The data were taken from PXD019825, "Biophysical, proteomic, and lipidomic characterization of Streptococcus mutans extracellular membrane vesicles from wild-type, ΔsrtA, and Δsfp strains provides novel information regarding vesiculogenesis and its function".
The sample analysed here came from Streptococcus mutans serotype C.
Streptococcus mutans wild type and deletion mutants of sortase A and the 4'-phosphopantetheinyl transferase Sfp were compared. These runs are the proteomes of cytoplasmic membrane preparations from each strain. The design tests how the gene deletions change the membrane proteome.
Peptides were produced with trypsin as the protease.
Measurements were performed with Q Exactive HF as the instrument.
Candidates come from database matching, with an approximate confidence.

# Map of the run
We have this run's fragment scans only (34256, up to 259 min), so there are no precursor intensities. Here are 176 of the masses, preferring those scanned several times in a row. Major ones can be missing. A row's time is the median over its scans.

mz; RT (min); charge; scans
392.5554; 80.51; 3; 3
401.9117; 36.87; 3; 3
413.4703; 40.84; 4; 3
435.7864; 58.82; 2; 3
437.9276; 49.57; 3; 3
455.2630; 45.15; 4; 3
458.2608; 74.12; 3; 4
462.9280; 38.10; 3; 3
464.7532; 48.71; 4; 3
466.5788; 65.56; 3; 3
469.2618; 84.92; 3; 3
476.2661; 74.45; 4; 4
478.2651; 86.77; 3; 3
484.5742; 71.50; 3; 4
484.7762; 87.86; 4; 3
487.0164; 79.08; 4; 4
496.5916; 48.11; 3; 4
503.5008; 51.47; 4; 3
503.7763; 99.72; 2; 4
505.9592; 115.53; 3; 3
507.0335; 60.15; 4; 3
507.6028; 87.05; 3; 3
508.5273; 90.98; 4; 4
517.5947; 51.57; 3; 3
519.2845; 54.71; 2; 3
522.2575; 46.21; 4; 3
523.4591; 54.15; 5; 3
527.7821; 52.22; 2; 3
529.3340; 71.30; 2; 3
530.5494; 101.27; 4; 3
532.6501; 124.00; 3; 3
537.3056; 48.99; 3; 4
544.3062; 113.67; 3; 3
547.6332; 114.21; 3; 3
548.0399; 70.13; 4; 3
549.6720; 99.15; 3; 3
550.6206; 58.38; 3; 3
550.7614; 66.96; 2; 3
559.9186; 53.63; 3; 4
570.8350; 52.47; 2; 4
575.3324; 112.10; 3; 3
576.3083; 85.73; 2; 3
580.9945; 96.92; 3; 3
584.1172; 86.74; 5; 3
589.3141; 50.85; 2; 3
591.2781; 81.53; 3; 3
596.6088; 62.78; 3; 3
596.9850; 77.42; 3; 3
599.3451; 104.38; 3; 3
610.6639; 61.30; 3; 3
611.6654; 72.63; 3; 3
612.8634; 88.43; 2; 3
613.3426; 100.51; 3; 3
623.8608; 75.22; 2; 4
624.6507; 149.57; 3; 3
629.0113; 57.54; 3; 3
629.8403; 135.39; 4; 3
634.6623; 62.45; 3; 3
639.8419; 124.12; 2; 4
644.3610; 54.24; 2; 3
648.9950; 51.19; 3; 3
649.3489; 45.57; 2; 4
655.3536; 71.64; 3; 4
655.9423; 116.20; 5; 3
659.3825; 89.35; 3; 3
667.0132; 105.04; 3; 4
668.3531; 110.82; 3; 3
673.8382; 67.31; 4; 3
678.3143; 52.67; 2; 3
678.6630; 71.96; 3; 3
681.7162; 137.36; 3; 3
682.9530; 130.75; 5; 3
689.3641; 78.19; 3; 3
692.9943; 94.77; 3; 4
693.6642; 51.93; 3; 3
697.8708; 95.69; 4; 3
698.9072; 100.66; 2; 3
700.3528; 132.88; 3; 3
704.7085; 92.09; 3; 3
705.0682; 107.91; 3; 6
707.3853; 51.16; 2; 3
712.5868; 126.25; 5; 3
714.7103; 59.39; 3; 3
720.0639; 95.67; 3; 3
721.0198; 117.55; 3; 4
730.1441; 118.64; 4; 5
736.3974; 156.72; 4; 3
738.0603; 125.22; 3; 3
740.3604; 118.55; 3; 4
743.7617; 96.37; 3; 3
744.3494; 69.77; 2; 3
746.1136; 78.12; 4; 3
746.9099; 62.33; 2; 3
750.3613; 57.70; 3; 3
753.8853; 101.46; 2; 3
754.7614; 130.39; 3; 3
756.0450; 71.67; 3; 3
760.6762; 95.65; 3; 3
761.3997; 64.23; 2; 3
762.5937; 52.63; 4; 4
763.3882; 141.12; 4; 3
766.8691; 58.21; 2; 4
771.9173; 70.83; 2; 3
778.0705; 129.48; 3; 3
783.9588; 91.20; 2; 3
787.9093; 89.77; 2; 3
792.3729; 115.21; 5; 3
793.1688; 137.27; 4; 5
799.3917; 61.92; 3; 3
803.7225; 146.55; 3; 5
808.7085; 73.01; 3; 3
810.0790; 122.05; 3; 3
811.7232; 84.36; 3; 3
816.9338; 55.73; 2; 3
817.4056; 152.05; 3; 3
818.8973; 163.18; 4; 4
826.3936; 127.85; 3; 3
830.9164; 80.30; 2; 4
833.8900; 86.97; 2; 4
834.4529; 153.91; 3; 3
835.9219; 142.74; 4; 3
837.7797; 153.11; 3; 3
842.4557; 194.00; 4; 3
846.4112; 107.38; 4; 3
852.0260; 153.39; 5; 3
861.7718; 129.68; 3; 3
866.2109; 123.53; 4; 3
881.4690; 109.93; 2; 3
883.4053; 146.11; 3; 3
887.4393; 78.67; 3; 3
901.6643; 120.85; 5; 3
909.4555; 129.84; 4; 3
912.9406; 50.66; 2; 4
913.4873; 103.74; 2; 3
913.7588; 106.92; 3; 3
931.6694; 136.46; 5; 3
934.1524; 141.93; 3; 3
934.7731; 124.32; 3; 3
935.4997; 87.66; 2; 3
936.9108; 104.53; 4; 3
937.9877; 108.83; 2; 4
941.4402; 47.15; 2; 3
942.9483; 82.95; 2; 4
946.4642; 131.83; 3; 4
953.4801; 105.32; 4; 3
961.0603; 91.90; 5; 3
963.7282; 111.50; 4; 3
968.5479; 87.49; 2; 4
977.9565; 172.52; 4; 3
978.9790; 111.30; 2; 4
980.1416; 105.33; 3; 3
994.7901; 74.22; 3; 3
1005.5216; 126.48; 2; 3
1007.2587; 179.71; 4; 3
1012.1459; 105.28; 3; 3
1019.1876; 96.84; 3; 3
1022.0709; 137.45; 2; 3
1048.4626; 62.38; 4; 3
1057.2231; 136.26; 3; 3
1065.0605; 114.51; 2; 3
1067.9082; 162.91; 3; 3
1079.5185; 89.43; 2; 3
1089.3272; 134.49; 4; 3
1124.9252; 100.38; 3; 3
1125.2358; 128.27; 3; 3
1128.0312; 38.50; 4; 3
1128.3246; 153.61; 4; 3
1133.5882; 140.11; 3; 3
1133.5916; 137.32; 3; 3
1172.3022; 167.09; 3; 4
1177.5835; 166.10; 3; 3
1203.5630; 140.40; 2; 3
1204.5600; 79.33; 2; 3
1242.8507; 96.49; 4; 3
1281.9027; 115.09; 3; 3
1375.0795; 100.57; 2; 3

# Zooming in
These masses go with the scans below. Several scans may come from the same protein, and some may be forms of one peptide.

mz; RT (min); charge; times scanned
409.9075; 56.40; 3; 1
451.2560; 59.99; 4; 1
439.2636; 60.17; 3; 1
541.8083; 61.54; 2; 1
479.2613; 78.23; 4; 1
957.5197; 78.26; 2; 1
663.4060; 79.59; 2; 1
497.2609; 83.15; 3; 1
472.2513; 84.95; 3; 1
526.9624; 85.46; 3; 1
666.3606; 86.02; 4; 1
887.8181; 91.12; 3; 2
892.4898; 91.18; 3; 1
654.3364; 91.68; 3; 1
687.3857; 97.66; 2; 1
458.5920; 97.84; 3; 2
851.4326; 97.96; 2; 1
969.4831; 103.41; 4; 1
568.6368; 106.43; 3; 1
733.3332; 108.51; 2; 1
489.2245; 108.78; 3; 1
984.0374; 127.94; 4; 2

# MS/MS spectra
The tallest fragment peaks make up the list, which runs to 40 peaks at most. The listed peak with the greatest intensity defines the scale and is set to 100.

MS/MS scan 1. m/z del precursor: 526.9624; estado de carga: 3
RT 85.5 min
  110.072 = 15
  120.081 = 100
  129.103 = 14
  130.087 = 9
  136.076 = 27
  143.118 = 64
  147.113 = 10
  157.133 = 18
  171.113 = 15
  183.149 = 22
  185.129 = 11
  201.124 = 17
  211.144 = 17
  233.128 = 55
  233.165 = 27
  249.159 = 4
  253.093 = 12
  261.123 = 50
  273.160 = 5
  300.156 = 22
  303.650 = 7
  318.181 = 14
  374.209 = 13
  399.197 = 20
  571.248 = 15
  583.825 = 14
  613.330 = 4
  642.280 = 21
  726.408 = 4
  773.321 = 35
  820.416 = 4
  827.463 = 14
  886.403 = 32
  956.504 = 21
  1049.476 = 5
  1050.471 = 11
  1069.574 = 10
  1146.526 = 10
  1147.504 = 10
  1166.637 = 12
Top hit: LADIPLETLEHLSK
Estimated confidence: 99%
Assigned peaks: 300.156 -> b3, 956.504 -> y8, 157.133 -> a2, 110.072 -> immonium H, 583.825 -> y10^2, 827.463 -> y7, 129.103 -> y1-H2O, 1166.637 -> y10, 185.129 -> b2, 147.113 -> y1, 130.087 -> y1-NH3, 613.330 -> y5, 726.408 -> y6
Likely also present: GLFIPYIMAGDHDK (3+, m/z 526.26): 171.113 -> b2, 318.181 -> b3, 399.197 -> y3, 571.248 -> y5, 642.280 -> y6, 773.321 -> y7, 886.403 -> y8, 1049.476 -> y9, 1146.526 -> y10

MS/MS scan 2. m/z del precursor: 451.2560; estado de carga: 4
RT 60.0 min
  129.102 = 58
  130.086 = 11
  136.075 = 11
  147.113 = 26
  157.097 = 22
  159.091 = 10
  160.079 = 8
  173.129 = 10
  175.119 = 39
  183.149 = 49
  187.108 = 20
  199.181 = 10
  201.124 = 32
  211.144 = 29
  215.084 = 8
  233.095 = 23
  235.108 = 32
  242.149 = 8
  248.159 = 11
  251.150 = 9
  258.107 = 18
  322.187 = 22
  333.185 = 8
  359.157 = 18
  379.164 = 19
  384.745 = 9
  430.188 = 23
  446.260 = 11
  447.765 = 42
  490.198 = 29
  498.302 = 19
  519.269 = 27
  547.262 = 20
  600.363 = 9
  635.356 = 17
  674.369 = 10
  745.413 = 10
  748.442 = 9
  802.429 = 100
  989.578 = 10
Top hit: MTEQLPLLQLHHITK
Estimated confidence: 99%
Assigned peaks: 129.102 -> y1-H2O, 490.198 -> b4, 147.113 -> y1, 233.095 -> b2, 498.302 -> y4, 359.157 -> int(TEQ), 635.356 -> y5, 248.159 -> y2, 130.086 -> y1-NH3, 989.578 -> y8, 748.442 -> y6, 600.363 -> y10^2, 215.084 -> b2-H2O

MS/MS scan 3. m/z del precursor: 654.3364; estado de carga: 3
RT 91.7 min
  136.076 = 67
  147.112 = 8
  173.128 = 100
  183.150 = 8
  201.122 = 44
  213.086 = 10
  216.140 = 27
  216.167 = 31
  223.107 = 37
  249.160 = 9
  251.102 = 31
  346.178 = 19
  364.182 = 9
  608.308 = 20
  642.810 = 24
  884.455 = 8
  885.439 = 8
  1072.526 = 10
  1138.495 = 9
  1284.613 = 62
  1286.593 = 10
Top hit: SLISYLPDTSYLSDKMK
Estimated confidence: 90%
Assigned peaks: 173.128 -> a2, 136.076 -> immonium Y, 1284.613 -> y11, 201.122 -> b2, 223.107 -> int(SY-CO), 251.102 -> int(SY), 642.810 -> y11^2, 608.308 -> y5, 1072.526 -> y9, 213.086 -> int(PD), 884.455 -> y7, 147.112 -> y1

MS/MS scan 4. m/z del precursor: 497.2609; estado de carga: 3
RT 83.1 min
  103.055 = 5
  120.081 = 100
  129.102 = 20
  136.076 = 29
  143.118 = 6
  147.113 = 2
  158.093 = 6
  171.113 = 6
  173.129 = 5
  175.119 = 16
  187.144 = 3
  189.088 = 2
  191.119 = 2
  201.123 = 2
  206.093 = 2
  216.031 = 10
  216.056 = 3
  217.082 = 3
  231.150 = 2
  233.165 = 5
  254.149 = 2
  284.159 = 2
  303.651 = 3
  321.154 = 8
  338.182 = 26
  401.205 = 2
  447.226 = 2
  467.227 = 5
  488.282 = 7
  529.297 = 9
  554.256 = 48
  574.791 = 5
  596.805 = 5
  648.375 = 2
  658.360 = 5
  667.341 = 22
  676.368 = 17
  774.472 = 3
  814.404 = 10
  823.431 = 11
Top hit: KTDLAFFLSEYR
Estimated confidence: 99%
Assigned peaks: 120.081 -> immonium F, 554.256 -> y4, 136.076 -> immonium Y, 338.182 -> y2, 667.341 -> y5, 676.368 -> b6, 175.119 -> y1, 823.431 -> b7, 814.404 -> y6, 529.297 -> b5, 321.154 -> y2-NH3, 158.093 -> y1-NH3, 173.129 -> int(LS-CO), 658.360 -> b6-H2O, 467.227 -> y3, 217.082 -> int(TD), 401.205 -> int(TDLA), 189.088 -> int(TD-CO), 201.123 -> int(LS), 648.375 -> a6, 447.226 -> int(DLAF)

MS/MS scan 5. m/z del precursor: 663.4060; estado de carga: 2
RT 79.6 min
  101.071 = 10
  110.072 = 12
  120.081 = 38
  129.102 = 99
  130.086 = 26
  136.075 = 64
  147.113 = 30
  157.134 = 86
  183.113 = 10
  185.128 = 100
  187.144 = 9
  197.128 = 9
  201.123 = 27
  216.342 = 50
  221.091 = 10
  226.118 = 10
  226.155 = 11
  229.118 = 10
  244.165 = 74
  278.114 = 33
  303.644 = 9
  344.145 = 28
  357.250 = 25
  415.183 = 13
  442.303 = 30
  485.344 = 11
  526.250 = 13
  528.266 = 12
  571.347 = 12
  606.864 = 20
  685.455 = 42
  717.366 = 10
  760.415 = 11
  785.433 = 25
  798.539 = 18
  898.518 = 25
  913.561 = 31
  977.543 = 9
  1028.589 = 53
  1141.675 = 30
Top hit: LALDDISLKLPK
Estimated confidence: 99%
Assigned peaks: 185.128 -> b2, 129.102 -> y1-H2O, 157.134 -> a2, 244.165 -> y2, 1028.589 -> y9, 685.455 -> y6, 913.561 -> y8, 1141.675 -> y10, 147.113 -> y1, 442.303 -> int(ISLK), 344.145 -> int(LDD), 201.123 -> int(IS), 130.086 -> y1-NH3, 357.250 -> y3, 606.864 -> y11^2, 798.539 -> y7, 415.183 -> int(ALDD), 528.266 -> b5, 571.347 -> y10^2, 485.344 -> y4, 226.155 -> y2-H2O, 183.113 -> int(IS-H2O), 229.118 -> int(LD)

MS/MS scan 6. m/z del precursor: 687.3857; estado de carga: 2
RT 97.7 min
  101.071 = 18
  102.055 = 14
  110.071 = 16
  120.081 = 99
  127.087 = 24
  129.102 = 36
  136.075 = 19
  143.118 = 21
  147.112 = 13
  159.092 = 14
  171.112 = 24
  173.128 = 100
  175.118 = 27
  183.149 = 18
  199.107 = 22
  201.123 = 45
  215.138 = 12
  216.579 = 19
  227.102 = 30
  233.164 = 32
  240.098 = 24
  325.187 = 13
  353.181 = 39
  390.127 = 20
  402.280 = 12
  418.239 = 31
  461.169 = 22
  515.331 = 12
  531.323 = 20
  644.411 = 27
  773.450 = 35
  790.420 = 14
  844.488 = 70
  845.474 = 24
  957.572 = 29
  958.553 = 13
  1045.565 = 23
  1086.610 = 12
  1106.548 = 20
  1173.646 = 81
Top hit: TVSELAEILGVSR
Estimated confidence: 99%
Assigned peaks: 173.128 -> a2, 1173.646 -> y11, 844.488 -> y8, 201.123 -> b2, 773.450 -> y7, 418.239 -> y4, 957.572 -> y9, 175.118 -> y1, 644.411 -> y6, 171.112 -> int(LG), 143.118 -> int(LG-CO), 531.323 -> y5, 102.055 -> immonium E, 1086.610 -> y10

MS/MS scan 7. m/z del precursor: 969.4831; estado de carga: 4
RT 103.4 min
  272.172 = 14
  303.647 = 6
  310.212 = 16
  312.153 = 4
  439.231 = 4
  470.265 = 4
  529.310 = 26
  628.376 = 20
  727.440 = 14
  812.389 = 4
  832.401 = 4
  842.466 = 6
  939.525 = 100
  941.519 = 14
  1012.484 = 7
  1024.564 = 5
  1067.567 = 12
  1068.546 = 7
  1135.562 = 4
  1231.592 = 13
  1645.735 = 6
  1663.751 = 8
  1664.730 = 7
Top hit: FDIDAIHQAGYTTETPVIVTNQNDYQPDVVGSLPR via the M+1 peak
Estimated confidence: 80%
Close rivals: anything else, probability 20%
Assigned peaks: 939.525 -> y9, 529.310 -> y5, 628.376 -> y6, 310.212 -> int(PVI), 727.440 -> y7, 272.172 -> y2, 1231.592 -> b11, 1067.567 -> y10, 1663.751 -> b15, 1645.735 -> b15-H2O, 842.466 -> y8, 470.265 -> y9^2, 1135.562 -> b21-NH3^2, 812.389 -> b7, 312.153 -> int(PDV)

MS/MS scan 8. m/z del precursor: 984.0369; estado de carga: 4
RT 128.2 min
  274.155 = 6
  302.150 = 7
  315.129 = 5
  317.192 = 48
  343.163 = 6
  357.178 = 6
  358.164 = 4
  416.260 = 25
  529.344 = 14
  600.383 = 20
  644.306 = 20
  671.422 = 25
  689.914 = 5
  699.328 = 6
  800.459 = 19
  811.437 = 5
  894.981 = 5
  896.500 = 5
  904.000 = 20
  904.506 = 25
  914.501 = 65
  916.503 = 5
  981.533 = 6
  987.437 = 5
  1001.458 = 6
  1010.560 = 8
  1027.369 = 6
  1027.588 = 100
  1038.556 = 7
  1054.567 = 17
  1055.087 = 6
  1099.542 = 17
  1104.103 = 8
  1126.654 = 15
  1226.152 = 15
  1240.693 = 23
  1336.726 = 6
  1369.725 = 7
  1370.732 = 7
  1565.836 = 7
Top hit: no peptide assigned

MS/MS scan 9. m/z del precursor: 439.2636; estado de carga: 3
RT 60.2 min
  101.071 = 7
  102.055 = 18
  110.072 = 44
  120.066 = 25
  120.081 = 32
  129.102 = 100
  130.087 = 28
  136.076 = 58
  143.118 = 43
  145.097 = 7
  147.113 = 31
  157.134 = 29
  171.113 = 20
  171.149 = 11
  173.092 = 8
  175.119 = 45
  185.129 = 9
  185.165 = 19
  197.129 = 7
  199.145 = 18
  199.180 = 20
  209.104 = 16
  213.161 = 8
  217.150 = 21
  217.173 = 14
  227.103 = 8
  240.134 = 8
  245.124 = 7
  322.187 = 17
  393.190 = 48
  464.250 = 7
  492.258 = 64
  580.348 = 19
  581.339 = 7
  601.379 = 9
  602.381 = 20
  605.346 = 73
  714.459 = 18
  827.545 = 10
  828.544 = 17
Top hit: EKVQLILVMSR
Estimated confidence: 90%
Assigned peaks: 605.346 -> y5, 492.258 -> y4, 393.190 -> y3, 175.119 -> y1, 580.348 -> b5-H2O, 102.055 -> a1, 240.134 -> b2-H2O, 245.124 -> y2-NH3, 101.071 -> immonium Q, 581.339 -> b5-NH3

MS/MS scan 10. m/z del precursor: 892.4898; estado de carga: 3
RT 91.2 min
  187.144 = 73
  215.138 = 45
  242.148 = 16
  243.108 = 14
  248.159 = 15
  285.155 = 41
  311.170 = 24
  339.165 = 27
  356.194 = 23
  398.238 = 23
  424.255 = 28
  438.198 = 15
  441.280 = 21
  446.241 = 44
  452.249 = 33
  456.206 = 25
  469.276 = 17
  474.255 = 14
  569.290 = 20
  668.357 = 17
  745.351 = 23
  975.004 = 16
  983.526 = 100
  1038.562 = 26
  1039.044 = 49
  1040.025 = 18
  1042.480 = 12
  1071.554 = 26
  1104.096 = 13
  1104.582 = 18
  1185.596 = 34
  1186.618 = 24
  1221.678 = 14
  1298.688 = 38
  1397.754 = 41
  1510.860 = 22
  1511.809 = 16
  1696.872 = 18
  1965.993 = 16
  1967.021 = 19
Top hit: LANGLLQPTAGEIVINGLRPC(+71.04)PETK
Estimated confidence: 70%
Close rivals: anything else, probability 30%
Assigned peaks: 983.526 -> y18^2, 1039.044 -> y19-NH3^2, 1397.754 -> y12, 285.155 -> int(NGL), 1298.688 -> y11, 1185.596 -> y10, 452.249 -> b5-NH3, 339.165 -> b4-NH3, 1038.562 -> y19-H2O^2, 1071.554 -> y9, 456.206 -> int(PTAGE), 356.194 -> b4, 398.238 -> int(NGLL), 745.351 -> y6, 1510.860 -> y13, 441.280 -> a5, 569.290 -> int(PTAGEI), 1696.872 -> y15, 469.276 -> b5, 242.148 -> int(LQ), 975.004 -> y18-NH3^2, 248.159 -> y2, 474.255 -> y4, 243.108 -> int(ANG), 1104.096 -> y20^2

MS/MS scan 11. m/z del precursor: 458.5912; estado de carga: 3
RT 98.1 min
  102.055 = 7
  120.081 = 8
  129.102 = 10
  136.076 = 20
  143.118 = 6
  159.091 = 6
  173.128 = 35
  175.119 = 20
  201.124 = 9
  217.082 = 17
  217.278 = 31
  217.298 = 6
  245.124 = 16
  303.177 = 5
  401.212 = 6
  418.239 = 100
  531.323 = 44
Same neutral mass as scan 6, at another charge and at about the same time. The peaks in common include scan 6's b2, y1, y4 and y5.
Top hit: TVSELAEILGVSR
Estimated confidence: 90%
Assigned peaks: 418.239 -> y4, 531.323 -> y5, 173.128 -> a2, 175.119 -> y1, 217.082 -> int(SE), 245.124 -> y2-NH3, 201.124 -> b2, 102.055 -> immonium E, 401.212 -> y4-NH3

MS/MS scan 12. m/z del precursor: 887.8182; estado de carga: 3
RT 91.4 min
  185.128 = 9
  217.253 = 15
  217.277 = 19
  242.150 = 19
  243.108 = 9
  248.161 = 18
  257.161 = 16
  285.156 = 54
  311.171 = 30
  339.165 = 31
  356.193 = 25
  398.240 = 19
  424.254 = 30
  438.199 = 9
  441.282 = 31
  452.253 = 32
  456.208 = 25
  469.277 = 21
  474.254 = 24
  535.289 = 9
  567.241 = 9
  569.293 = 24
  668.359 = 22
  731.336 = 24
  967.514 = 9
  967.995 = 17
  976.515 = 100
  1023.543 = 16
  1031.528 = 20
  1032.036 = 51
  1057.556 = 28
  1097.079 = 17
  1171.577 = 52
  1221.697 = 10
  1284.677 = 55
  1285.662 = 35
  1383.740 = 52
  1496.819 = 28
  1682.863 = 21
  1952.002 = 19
Top hit: LANGLLQPTAGEIVINGLRPC(+57.02)PETK
Estimated confidence: 98%
Assigned peaks: 976.515 -> y18^2, 1284.677 -> y11, 285.156 -> int(NGL), 1383.740 -> y12, 1171.577 -> y10, 1032.036 -> y19-NH3^2, 452.253 -> b5-NH3, 441.282 -> a5, 339.165 -> b4-NH3, 1496.819 -> y13, 1057.556 -> y9, 356.193 -> b4, 456.208 -> int(PTAGE), 731.336 -> y6, 569.293 -> int(PTAGEI), 474.254 -> y4, 1682.863 -> y15, 469.277 -> b5, 1031.528 -> y19-H2O^2, 1952.002 -> y18, 398.240 -> int(NGLL), 242.150 -> int(LQ), 248.161 -> y2, 967.995 -> y18-NH3^2, 1097.079 -> y20^2, 185.128 -> b2, 967.514 -> y18-H2O^2, 243.108 -> int(ANG)

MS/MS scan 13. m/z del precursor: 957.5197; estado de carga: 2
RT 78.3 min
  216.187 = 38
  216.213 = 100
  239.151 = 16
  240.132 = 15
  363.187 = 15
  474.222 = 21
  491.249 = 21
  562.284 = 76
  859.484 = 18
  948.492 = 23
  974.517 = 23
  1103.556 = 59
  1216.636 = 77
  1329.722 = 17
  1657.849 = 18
Top hit: QKAEQLLEDLAIAQSEK
Estimated confidence: 90%
Assigned peaks: 1216.636 -> y11, 562.284 -> y5, 1103.556 -> y10, 948.492 -> parent-H2O^2, 974.517 -> y9, 474.222 -> y4-NH3, 491.249 -> y4, 1657.849 -> y15, 859.484 -> y8, 1329.722 -> y12, 239.151 -> b2-H2O, 363.187 -> y3, 240.132 -> b2-NH3

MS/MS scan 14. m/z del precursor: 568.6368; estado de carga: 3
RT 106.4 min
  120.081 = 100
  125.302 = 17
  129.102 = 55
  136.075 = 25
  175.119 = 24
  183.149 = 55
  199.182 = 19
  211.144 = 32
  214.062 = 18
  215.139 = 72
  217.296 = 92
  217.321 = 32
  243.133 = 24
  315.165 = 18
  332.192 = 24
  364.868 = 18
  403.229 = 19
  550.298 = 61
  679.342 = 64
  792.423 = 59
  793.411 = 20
Top hit: NSQQIDLILEFANAK
Estimated confidence: 90%
Assigned peaks: 120.081 -> immonium F, 215.139 -> int(LE-CO), 679.342 -> y6, 550.298 -> y5, 792.423 -> y7, 129.102 -> y1-H2O, 243.133 -> int(LE), 332.192 -> y3, 403.229 -> y4, 315.165 -> y3-NH3

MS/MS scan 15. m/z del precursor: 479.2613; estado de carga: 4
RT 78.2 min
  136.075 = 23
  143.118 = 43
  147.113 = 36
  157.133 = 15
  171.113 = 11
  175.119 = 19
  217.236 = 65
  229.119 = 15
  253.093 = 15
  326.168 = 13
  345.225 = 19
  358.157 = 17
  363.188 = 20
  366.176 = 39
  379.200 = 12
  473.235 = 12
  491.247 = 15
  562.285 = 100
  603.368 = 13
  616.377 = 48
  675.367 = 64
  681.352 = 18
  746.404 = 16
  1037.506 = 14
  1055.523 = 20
The same neutral mass as scan 13, at another charge and at about the same time. Recurring here: scan 13's y3, y4 and y5.
Top hit: QKAEQLLEDLAIAQSEK
Estimated confidence: 99%
Assigned peaks: 562.285 -> y5, 675.367 -> y6, 147.113 -> y1, 363.188 -> y3, 681.352 -> b6-NH3, 746.404 -> y7, 491.247 -> y4, 229.119 -> int(DL), 473.235 -> y4-H2O

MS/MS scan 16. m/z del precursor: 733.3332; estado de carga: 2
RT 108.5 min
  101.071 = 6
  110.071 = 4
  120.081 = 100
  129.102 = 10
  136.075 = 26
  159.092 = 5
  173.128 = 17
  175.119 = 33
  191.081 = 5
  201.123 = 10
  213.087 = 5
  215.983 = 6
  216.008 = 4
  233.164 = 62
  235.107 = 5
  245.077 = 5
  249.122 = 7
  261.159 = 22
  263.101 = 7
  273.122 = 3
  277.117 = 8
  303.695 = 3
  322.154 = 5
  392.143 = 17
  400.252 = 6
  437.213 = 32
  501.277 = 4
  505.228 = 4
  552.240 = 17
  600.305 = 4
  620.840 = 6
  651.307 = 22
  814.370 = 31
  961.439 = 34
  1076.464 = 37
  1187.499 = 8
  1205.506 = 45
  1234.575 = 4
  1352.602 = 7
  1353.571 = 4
Top hit: LFEDFYVDFDR
Estimated confidence: 99%
Assigned peaks: 120.081 -> immonium F, 233.164 -> a2, 1205.506 -> y9, 1076.464 -> y8, 961.439 -> y7, 175.119 -> y1, 437.213 -> y3, 814.370 -> y6, 136.075 -> immonium Y, 261.159 -> b2, 651.307 -> y5, 392.143 -> int(FED), 552.240 -> y4, 277.117 -> int(FE), 1187.499 -> y9-H2O, 249.122 -> int(FE-CO), 263.101 -> int(DF), 245.077 -> int(ED), 235.107 -> int(DF-CO), 505.228 -> b4, 273.122 -> y2-NH3

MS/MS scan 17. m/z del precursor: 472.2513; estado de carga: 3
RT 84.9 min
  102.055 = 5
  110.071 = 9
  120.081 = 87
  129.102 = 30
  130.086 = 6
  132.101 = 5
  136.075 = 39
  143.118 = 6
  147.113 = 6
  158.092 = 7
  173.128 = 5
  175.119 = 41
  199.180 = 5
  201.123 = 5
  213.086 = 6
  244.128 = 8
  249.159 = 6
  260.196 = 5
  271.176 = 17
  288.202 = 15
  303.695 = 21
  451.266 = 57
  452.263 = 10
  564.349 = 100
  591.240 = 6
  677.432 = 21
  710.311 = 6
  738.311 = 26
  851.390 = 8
Top hit: KDMESFILYLR
Estimated confidence: 99%
Assigned peaks: 564.349 -> y4, 120.081 -> immonium F, 451.266 -> y3, 175.119 -> y1, 136.075 -> immonium Y, 738.311 -> b6, 677.432 -> y5, 271.176 -> y2-NH3, 288.202 -> y2, 851.390 -> b7, 244.128 -> b2, 158.092 -> y1-NH3, 591.240 -> b5, 710.311 -> a6, 102.055 -> immonium E

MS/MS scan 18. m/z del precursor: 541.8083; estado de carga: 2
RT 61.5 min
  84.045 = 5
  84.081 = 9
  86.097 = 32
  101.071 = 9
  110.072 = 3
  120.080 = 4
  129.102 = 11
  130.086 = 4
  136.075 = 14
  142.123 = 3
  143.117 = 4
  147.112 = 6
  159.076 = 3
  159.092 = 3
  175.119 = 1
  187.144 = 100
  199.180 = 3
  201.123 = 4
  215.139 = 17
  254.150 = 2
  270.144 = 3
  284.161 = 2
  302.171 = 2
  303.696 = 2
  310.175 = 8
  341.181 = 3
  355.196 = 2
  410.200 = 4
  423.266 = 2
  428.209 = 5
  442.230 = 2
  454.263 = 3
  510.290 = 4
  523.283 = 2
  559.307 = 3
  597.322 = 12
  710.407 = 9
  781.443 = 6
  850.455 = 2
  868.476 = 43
Top hit: TLSALSSLYK
Estimated confidence: 99%
Assigned peaks: 187.144 -> a2, 868.476 -> y8, 86.097 -> immonium L/I, 215.139 -> b2, 136.075 -> immonium Y, 597.322 -> y5, 129.102 -> y1-H2O, 84.081 -> immonium K-NH3, 710.407 -> y6, 310.175 -> y2, 781.443 -> y7, 147.112 -> y1, 510.290 -> y4, 201.123 -> int(LS), 130.086 -> y1-NH3, 159.076 -> int(SA), 284.161 -> b3-H2O, 302.171 -> b3, 355.196 -> b4-H2O

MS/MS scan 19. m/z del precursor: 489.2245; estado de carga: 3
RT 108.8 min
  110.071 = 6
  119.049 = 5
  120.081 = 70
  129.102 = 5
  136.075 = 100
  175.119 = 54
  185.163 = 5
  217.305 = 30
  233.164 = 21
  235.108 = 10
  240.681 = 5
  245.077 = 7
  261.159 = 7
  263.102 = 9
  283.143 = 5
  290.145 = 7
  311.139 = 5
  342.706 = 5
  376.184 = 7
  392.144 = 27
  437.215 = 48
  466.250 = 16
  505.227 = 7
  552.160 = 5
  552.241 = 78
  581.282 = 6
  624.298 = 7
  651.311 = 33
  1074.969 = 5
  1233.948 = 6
Same neutral mass as scan 16, in a different charge state and at about the same time. Shared peaks include scan 16's b2, b4, y1, y3, y4 and y5.
Top hit: LFEDFYVDFDR
Estimated confidence: 99%
Assigned peaks: 136.075 -> immonium Y, 552.241 -> y4, 120.081 -> immonium F, 175.119 -> y1, 437.215 -> y3, 651.311 -> y5, 392.144 -> int(FED), 233.164 -> a2, 235.108 -> int(DF-CO), 263.102 -> int(DF), 261.159 -> b2, 290.145 -> y2, 505.227 -> b4, 245.077 -> int(ED), 311.139 -> int(FY), 283.143 -> int(FY-CO)

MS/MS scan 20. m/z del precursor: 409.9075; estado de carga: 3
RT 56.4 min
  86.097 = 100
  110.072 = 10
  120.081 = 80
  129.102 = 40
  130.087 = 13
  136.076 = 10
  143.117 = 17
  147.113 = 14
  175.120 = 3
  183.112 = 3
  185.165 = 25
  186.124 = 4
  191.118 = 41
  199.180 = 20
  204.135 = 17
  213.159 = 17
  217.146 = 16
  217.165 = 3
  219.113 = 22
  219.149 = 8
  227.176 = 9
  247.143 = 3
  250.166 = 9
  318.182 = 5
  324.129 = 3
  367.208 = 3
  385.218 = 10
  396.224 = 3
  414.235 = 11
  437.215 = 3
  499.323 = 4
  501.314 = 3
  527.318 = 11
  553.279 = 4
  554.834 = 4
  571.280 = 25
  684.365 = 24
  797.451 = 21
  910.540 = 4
Top hit: KGFFARLFGGK
Estimated confidence: 25%
Close rivals: anything else, probability 75%
Assigned peaks: 86.097 -> immonium L/I, 120.081 -> immonium F, 129.102 -> y1-H2O, 204.135 -> y2, 147.113 -> y1, 130.087 -> y1-NH3, 318.182 -> int(LFG), 186.124 -> b2, 367.208 -> y10^3

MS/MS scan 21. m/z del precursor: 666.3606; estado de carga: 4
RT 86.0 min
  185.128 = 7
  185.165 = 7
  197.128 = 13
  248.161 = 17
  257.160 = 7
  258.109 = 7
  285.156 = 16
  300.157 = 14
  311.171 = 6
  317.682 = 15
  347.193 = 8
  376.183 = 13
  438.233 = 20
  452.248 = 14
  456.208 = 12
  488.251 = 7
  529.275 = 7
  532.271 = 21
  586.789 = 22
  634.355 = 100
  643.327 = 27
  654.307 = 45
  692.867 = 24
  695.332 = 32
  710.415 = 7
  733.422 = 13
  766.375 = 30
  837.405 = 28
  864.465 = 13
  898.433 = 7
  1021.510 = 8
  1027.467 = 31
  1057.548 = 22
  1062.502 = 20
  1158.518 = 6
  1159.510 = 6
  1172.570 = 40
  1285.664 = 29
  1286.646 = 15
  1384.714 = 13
Against scan 12, the neutral mass is about 0.98 Da heavier. Shared peaks include that scan's b2, y2 and y9. Moved by the same mass: scan 12's y10 to 1172.570, y11 to 1285.664, y12 to 1384.714.
Top hit: LANGLLQPTAGEIVIN(+0.98)GLRPC(+57.02)PETK
Estimated confidence: 90%
Assigned peaks: 1172.570 -> y10, 1285.664 -> y11, 643.327 -> y11^2, 692.867 -> y12^2, 1057.548 -> y9, 586.789 -> y10^2, 248.161 -> y2, 285.156 -> int(NGL), 452.248 -> b5-NH3, 300.157 -> int(GEI), 1384.714 -> y12, 456.208 -> int(PTAGE), 258.109 -> int(AGE), 710.415 -> b7, 529.275 -> y9^2, 185.128 -> b2

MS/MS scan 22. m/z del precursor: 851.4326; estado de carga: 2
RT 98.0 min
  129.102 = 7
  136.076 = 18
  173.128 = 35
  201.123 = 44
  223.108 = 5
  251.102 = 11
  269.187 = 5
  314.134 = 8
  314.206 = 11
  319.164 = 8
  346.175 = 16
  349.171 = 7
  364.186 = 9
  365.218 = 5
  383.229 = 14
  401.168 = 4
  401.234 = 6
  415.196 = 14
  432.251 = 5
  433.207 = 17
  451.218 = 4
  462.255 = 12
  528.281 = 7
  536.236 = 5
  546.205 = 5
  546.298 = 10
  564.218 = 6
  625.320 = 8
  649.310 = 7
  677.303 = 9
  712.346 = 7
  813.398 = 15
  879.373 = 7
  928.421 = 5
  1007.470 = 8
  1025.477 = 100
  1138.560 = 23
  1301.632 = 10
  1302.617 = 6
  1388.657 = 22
Against scan 3, the neutral mass is about 259.14 Da lighter. The peaks in common include that scan's b2. Shifted by that mass: that scan's y5 to 349.171 (y3 here), y7 to 625.320 (y5 here), y9 to 813.398 (y7 here), y11 to 1025.477 (y9 here).
Top hit: SLISYLPDTSYLSDK
Estimated confidence: 99%
Assigned peaks: 1025.477 -> y9, 201.123 -> b2, 173.128 -> a2, 1138.560 -> y10, 1388.657 -> y12, 136.076 -> immonium Y, 346.175 -> int(ISY-H2O), 813.398 -> y7, 383.229 -> b4-H2O, 462.255 -> y4, 314.206 -> b3, 251.102 -> int(SY), 1301.632 -> y11, 364.186 -> int(ISY), 1007.470 -> y9-H2O, 625.320 -> y5, 314.134 -> int(PDT), 129.102 -> y1-H2O, 349.171 -> y3, 712.346 -> y6, 401.234 -> b4, 928.421 -> y8, 223.108 -> int(SY-CO), 401.168 -> int(PDTS), 451.218 -> int(SYLS)

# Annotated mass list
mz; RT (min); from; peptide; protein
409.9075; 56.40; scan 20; KGFFARLFGGK (only a guess); DUF536 domain-containing protein (A0AAX1K1N8), if the peptide is right
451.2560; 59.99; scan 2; MTEQLPLLQLHHITK; ABC transporter ATP-binding protein (A0AAX1K3Q0)
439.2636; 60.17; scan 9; EKVQLILVMSR; ABC transporter ATP-binding protein (A0AAX1K3Q0)
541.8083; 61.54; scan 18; TLSALSSLYK; xerS
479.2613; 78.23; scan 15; QKAEQLLEDLAIAQSEK; ABC transporter ATP-binding protein (A0AAX1K3Q0)
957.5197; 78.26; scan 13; QKAEQLLEDLAIAQSEK; ABC transporter ATP-binding protein (A0AAX1K3Q0)
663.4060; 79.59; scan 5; LALDDISLKLPK; ABC transporter ATP-binding protein (A0AAX1K3Q0)
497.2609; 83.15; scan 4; KTDLAFFLSEYR; xerS
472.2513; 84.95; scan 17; KDMESFILYLR; xerS
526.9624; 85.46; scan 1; LADIPLETLEHLSK; xerS
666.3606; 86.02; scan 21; LANGLLQPTAGEIVIN(+0.98)GLRPC(+57.02)PETK; ABC transporter ATP-binding protein (A0AAX1K3Q0)
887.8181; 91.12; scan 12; LANGLLQPTAGEIVINGLRPC(+57.02)PETK; ABC transporter ATP-binding protein (A0AAX1K3Q0)
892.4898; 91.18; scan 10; LANGLLQPTAGEIVINGLRPC(+71.04)PETK (uncertain); ABC transporter ATP-binding protein (A0AAX1K3Q0), if the peptide is right
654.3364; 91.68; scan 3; SLISYLPDTSYLSDKMK; ABC transporter ATP-binding protein (A0AAX1K3Q0)
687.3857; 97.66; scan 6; TVSELAEILGVSR; DUF536 domain-containing protein (A0AAX1K1N8)
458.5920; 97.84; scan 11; TVSELAEILGVSR; DUF536 domain-containing protein (A0AAX1K1N8)
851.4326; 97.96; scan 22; SLISYLPDTSYLSDK; ABC transporter ATP-binding protein (A0AAX1K3Q0)
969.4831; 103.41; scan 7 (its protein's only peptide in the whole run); FDIDAIHQAGYTTETPVIVTNQNDYQPDVVGSLPR via the M+1 peak (uncertain); treP, if the peptide is right (rests on one peptide)
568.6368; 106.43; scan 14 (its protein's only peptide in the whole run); NSQQIDLILEFANAK; pyridoxal kinase (A0AAX1K487) (rests on one peptide)
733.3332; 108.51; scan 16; LFEDFYVDFDR; ABC transporter ATP-binding protein (A0AAX1K3Q0)
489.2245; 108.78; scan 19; LFEDFYVDFDR; ABC transporter ATP-binding protein (A0AAX1K3Q0)
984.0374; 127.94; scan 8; unassigned; -

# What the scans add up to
- Scans 1, 4, 17 and 18: 4 peptides of Tyrosine recombinase XerS (xerS, O69155). These scans cover residues 63-87, 109-118 and 266-277 of its 356 residues.
- Scans 2, 3, 5, 9, 12, 13, 15, 16, 19, 21 and 22: 8 peptides of ABC transporter ATP-binding protein (IGS65_002335, A0AAX1K3Q0). These scans cover residues 1-15, 21-32, 52-93, 100-127 and 137-147 of its 235 residues. Scan 10 may belong here too.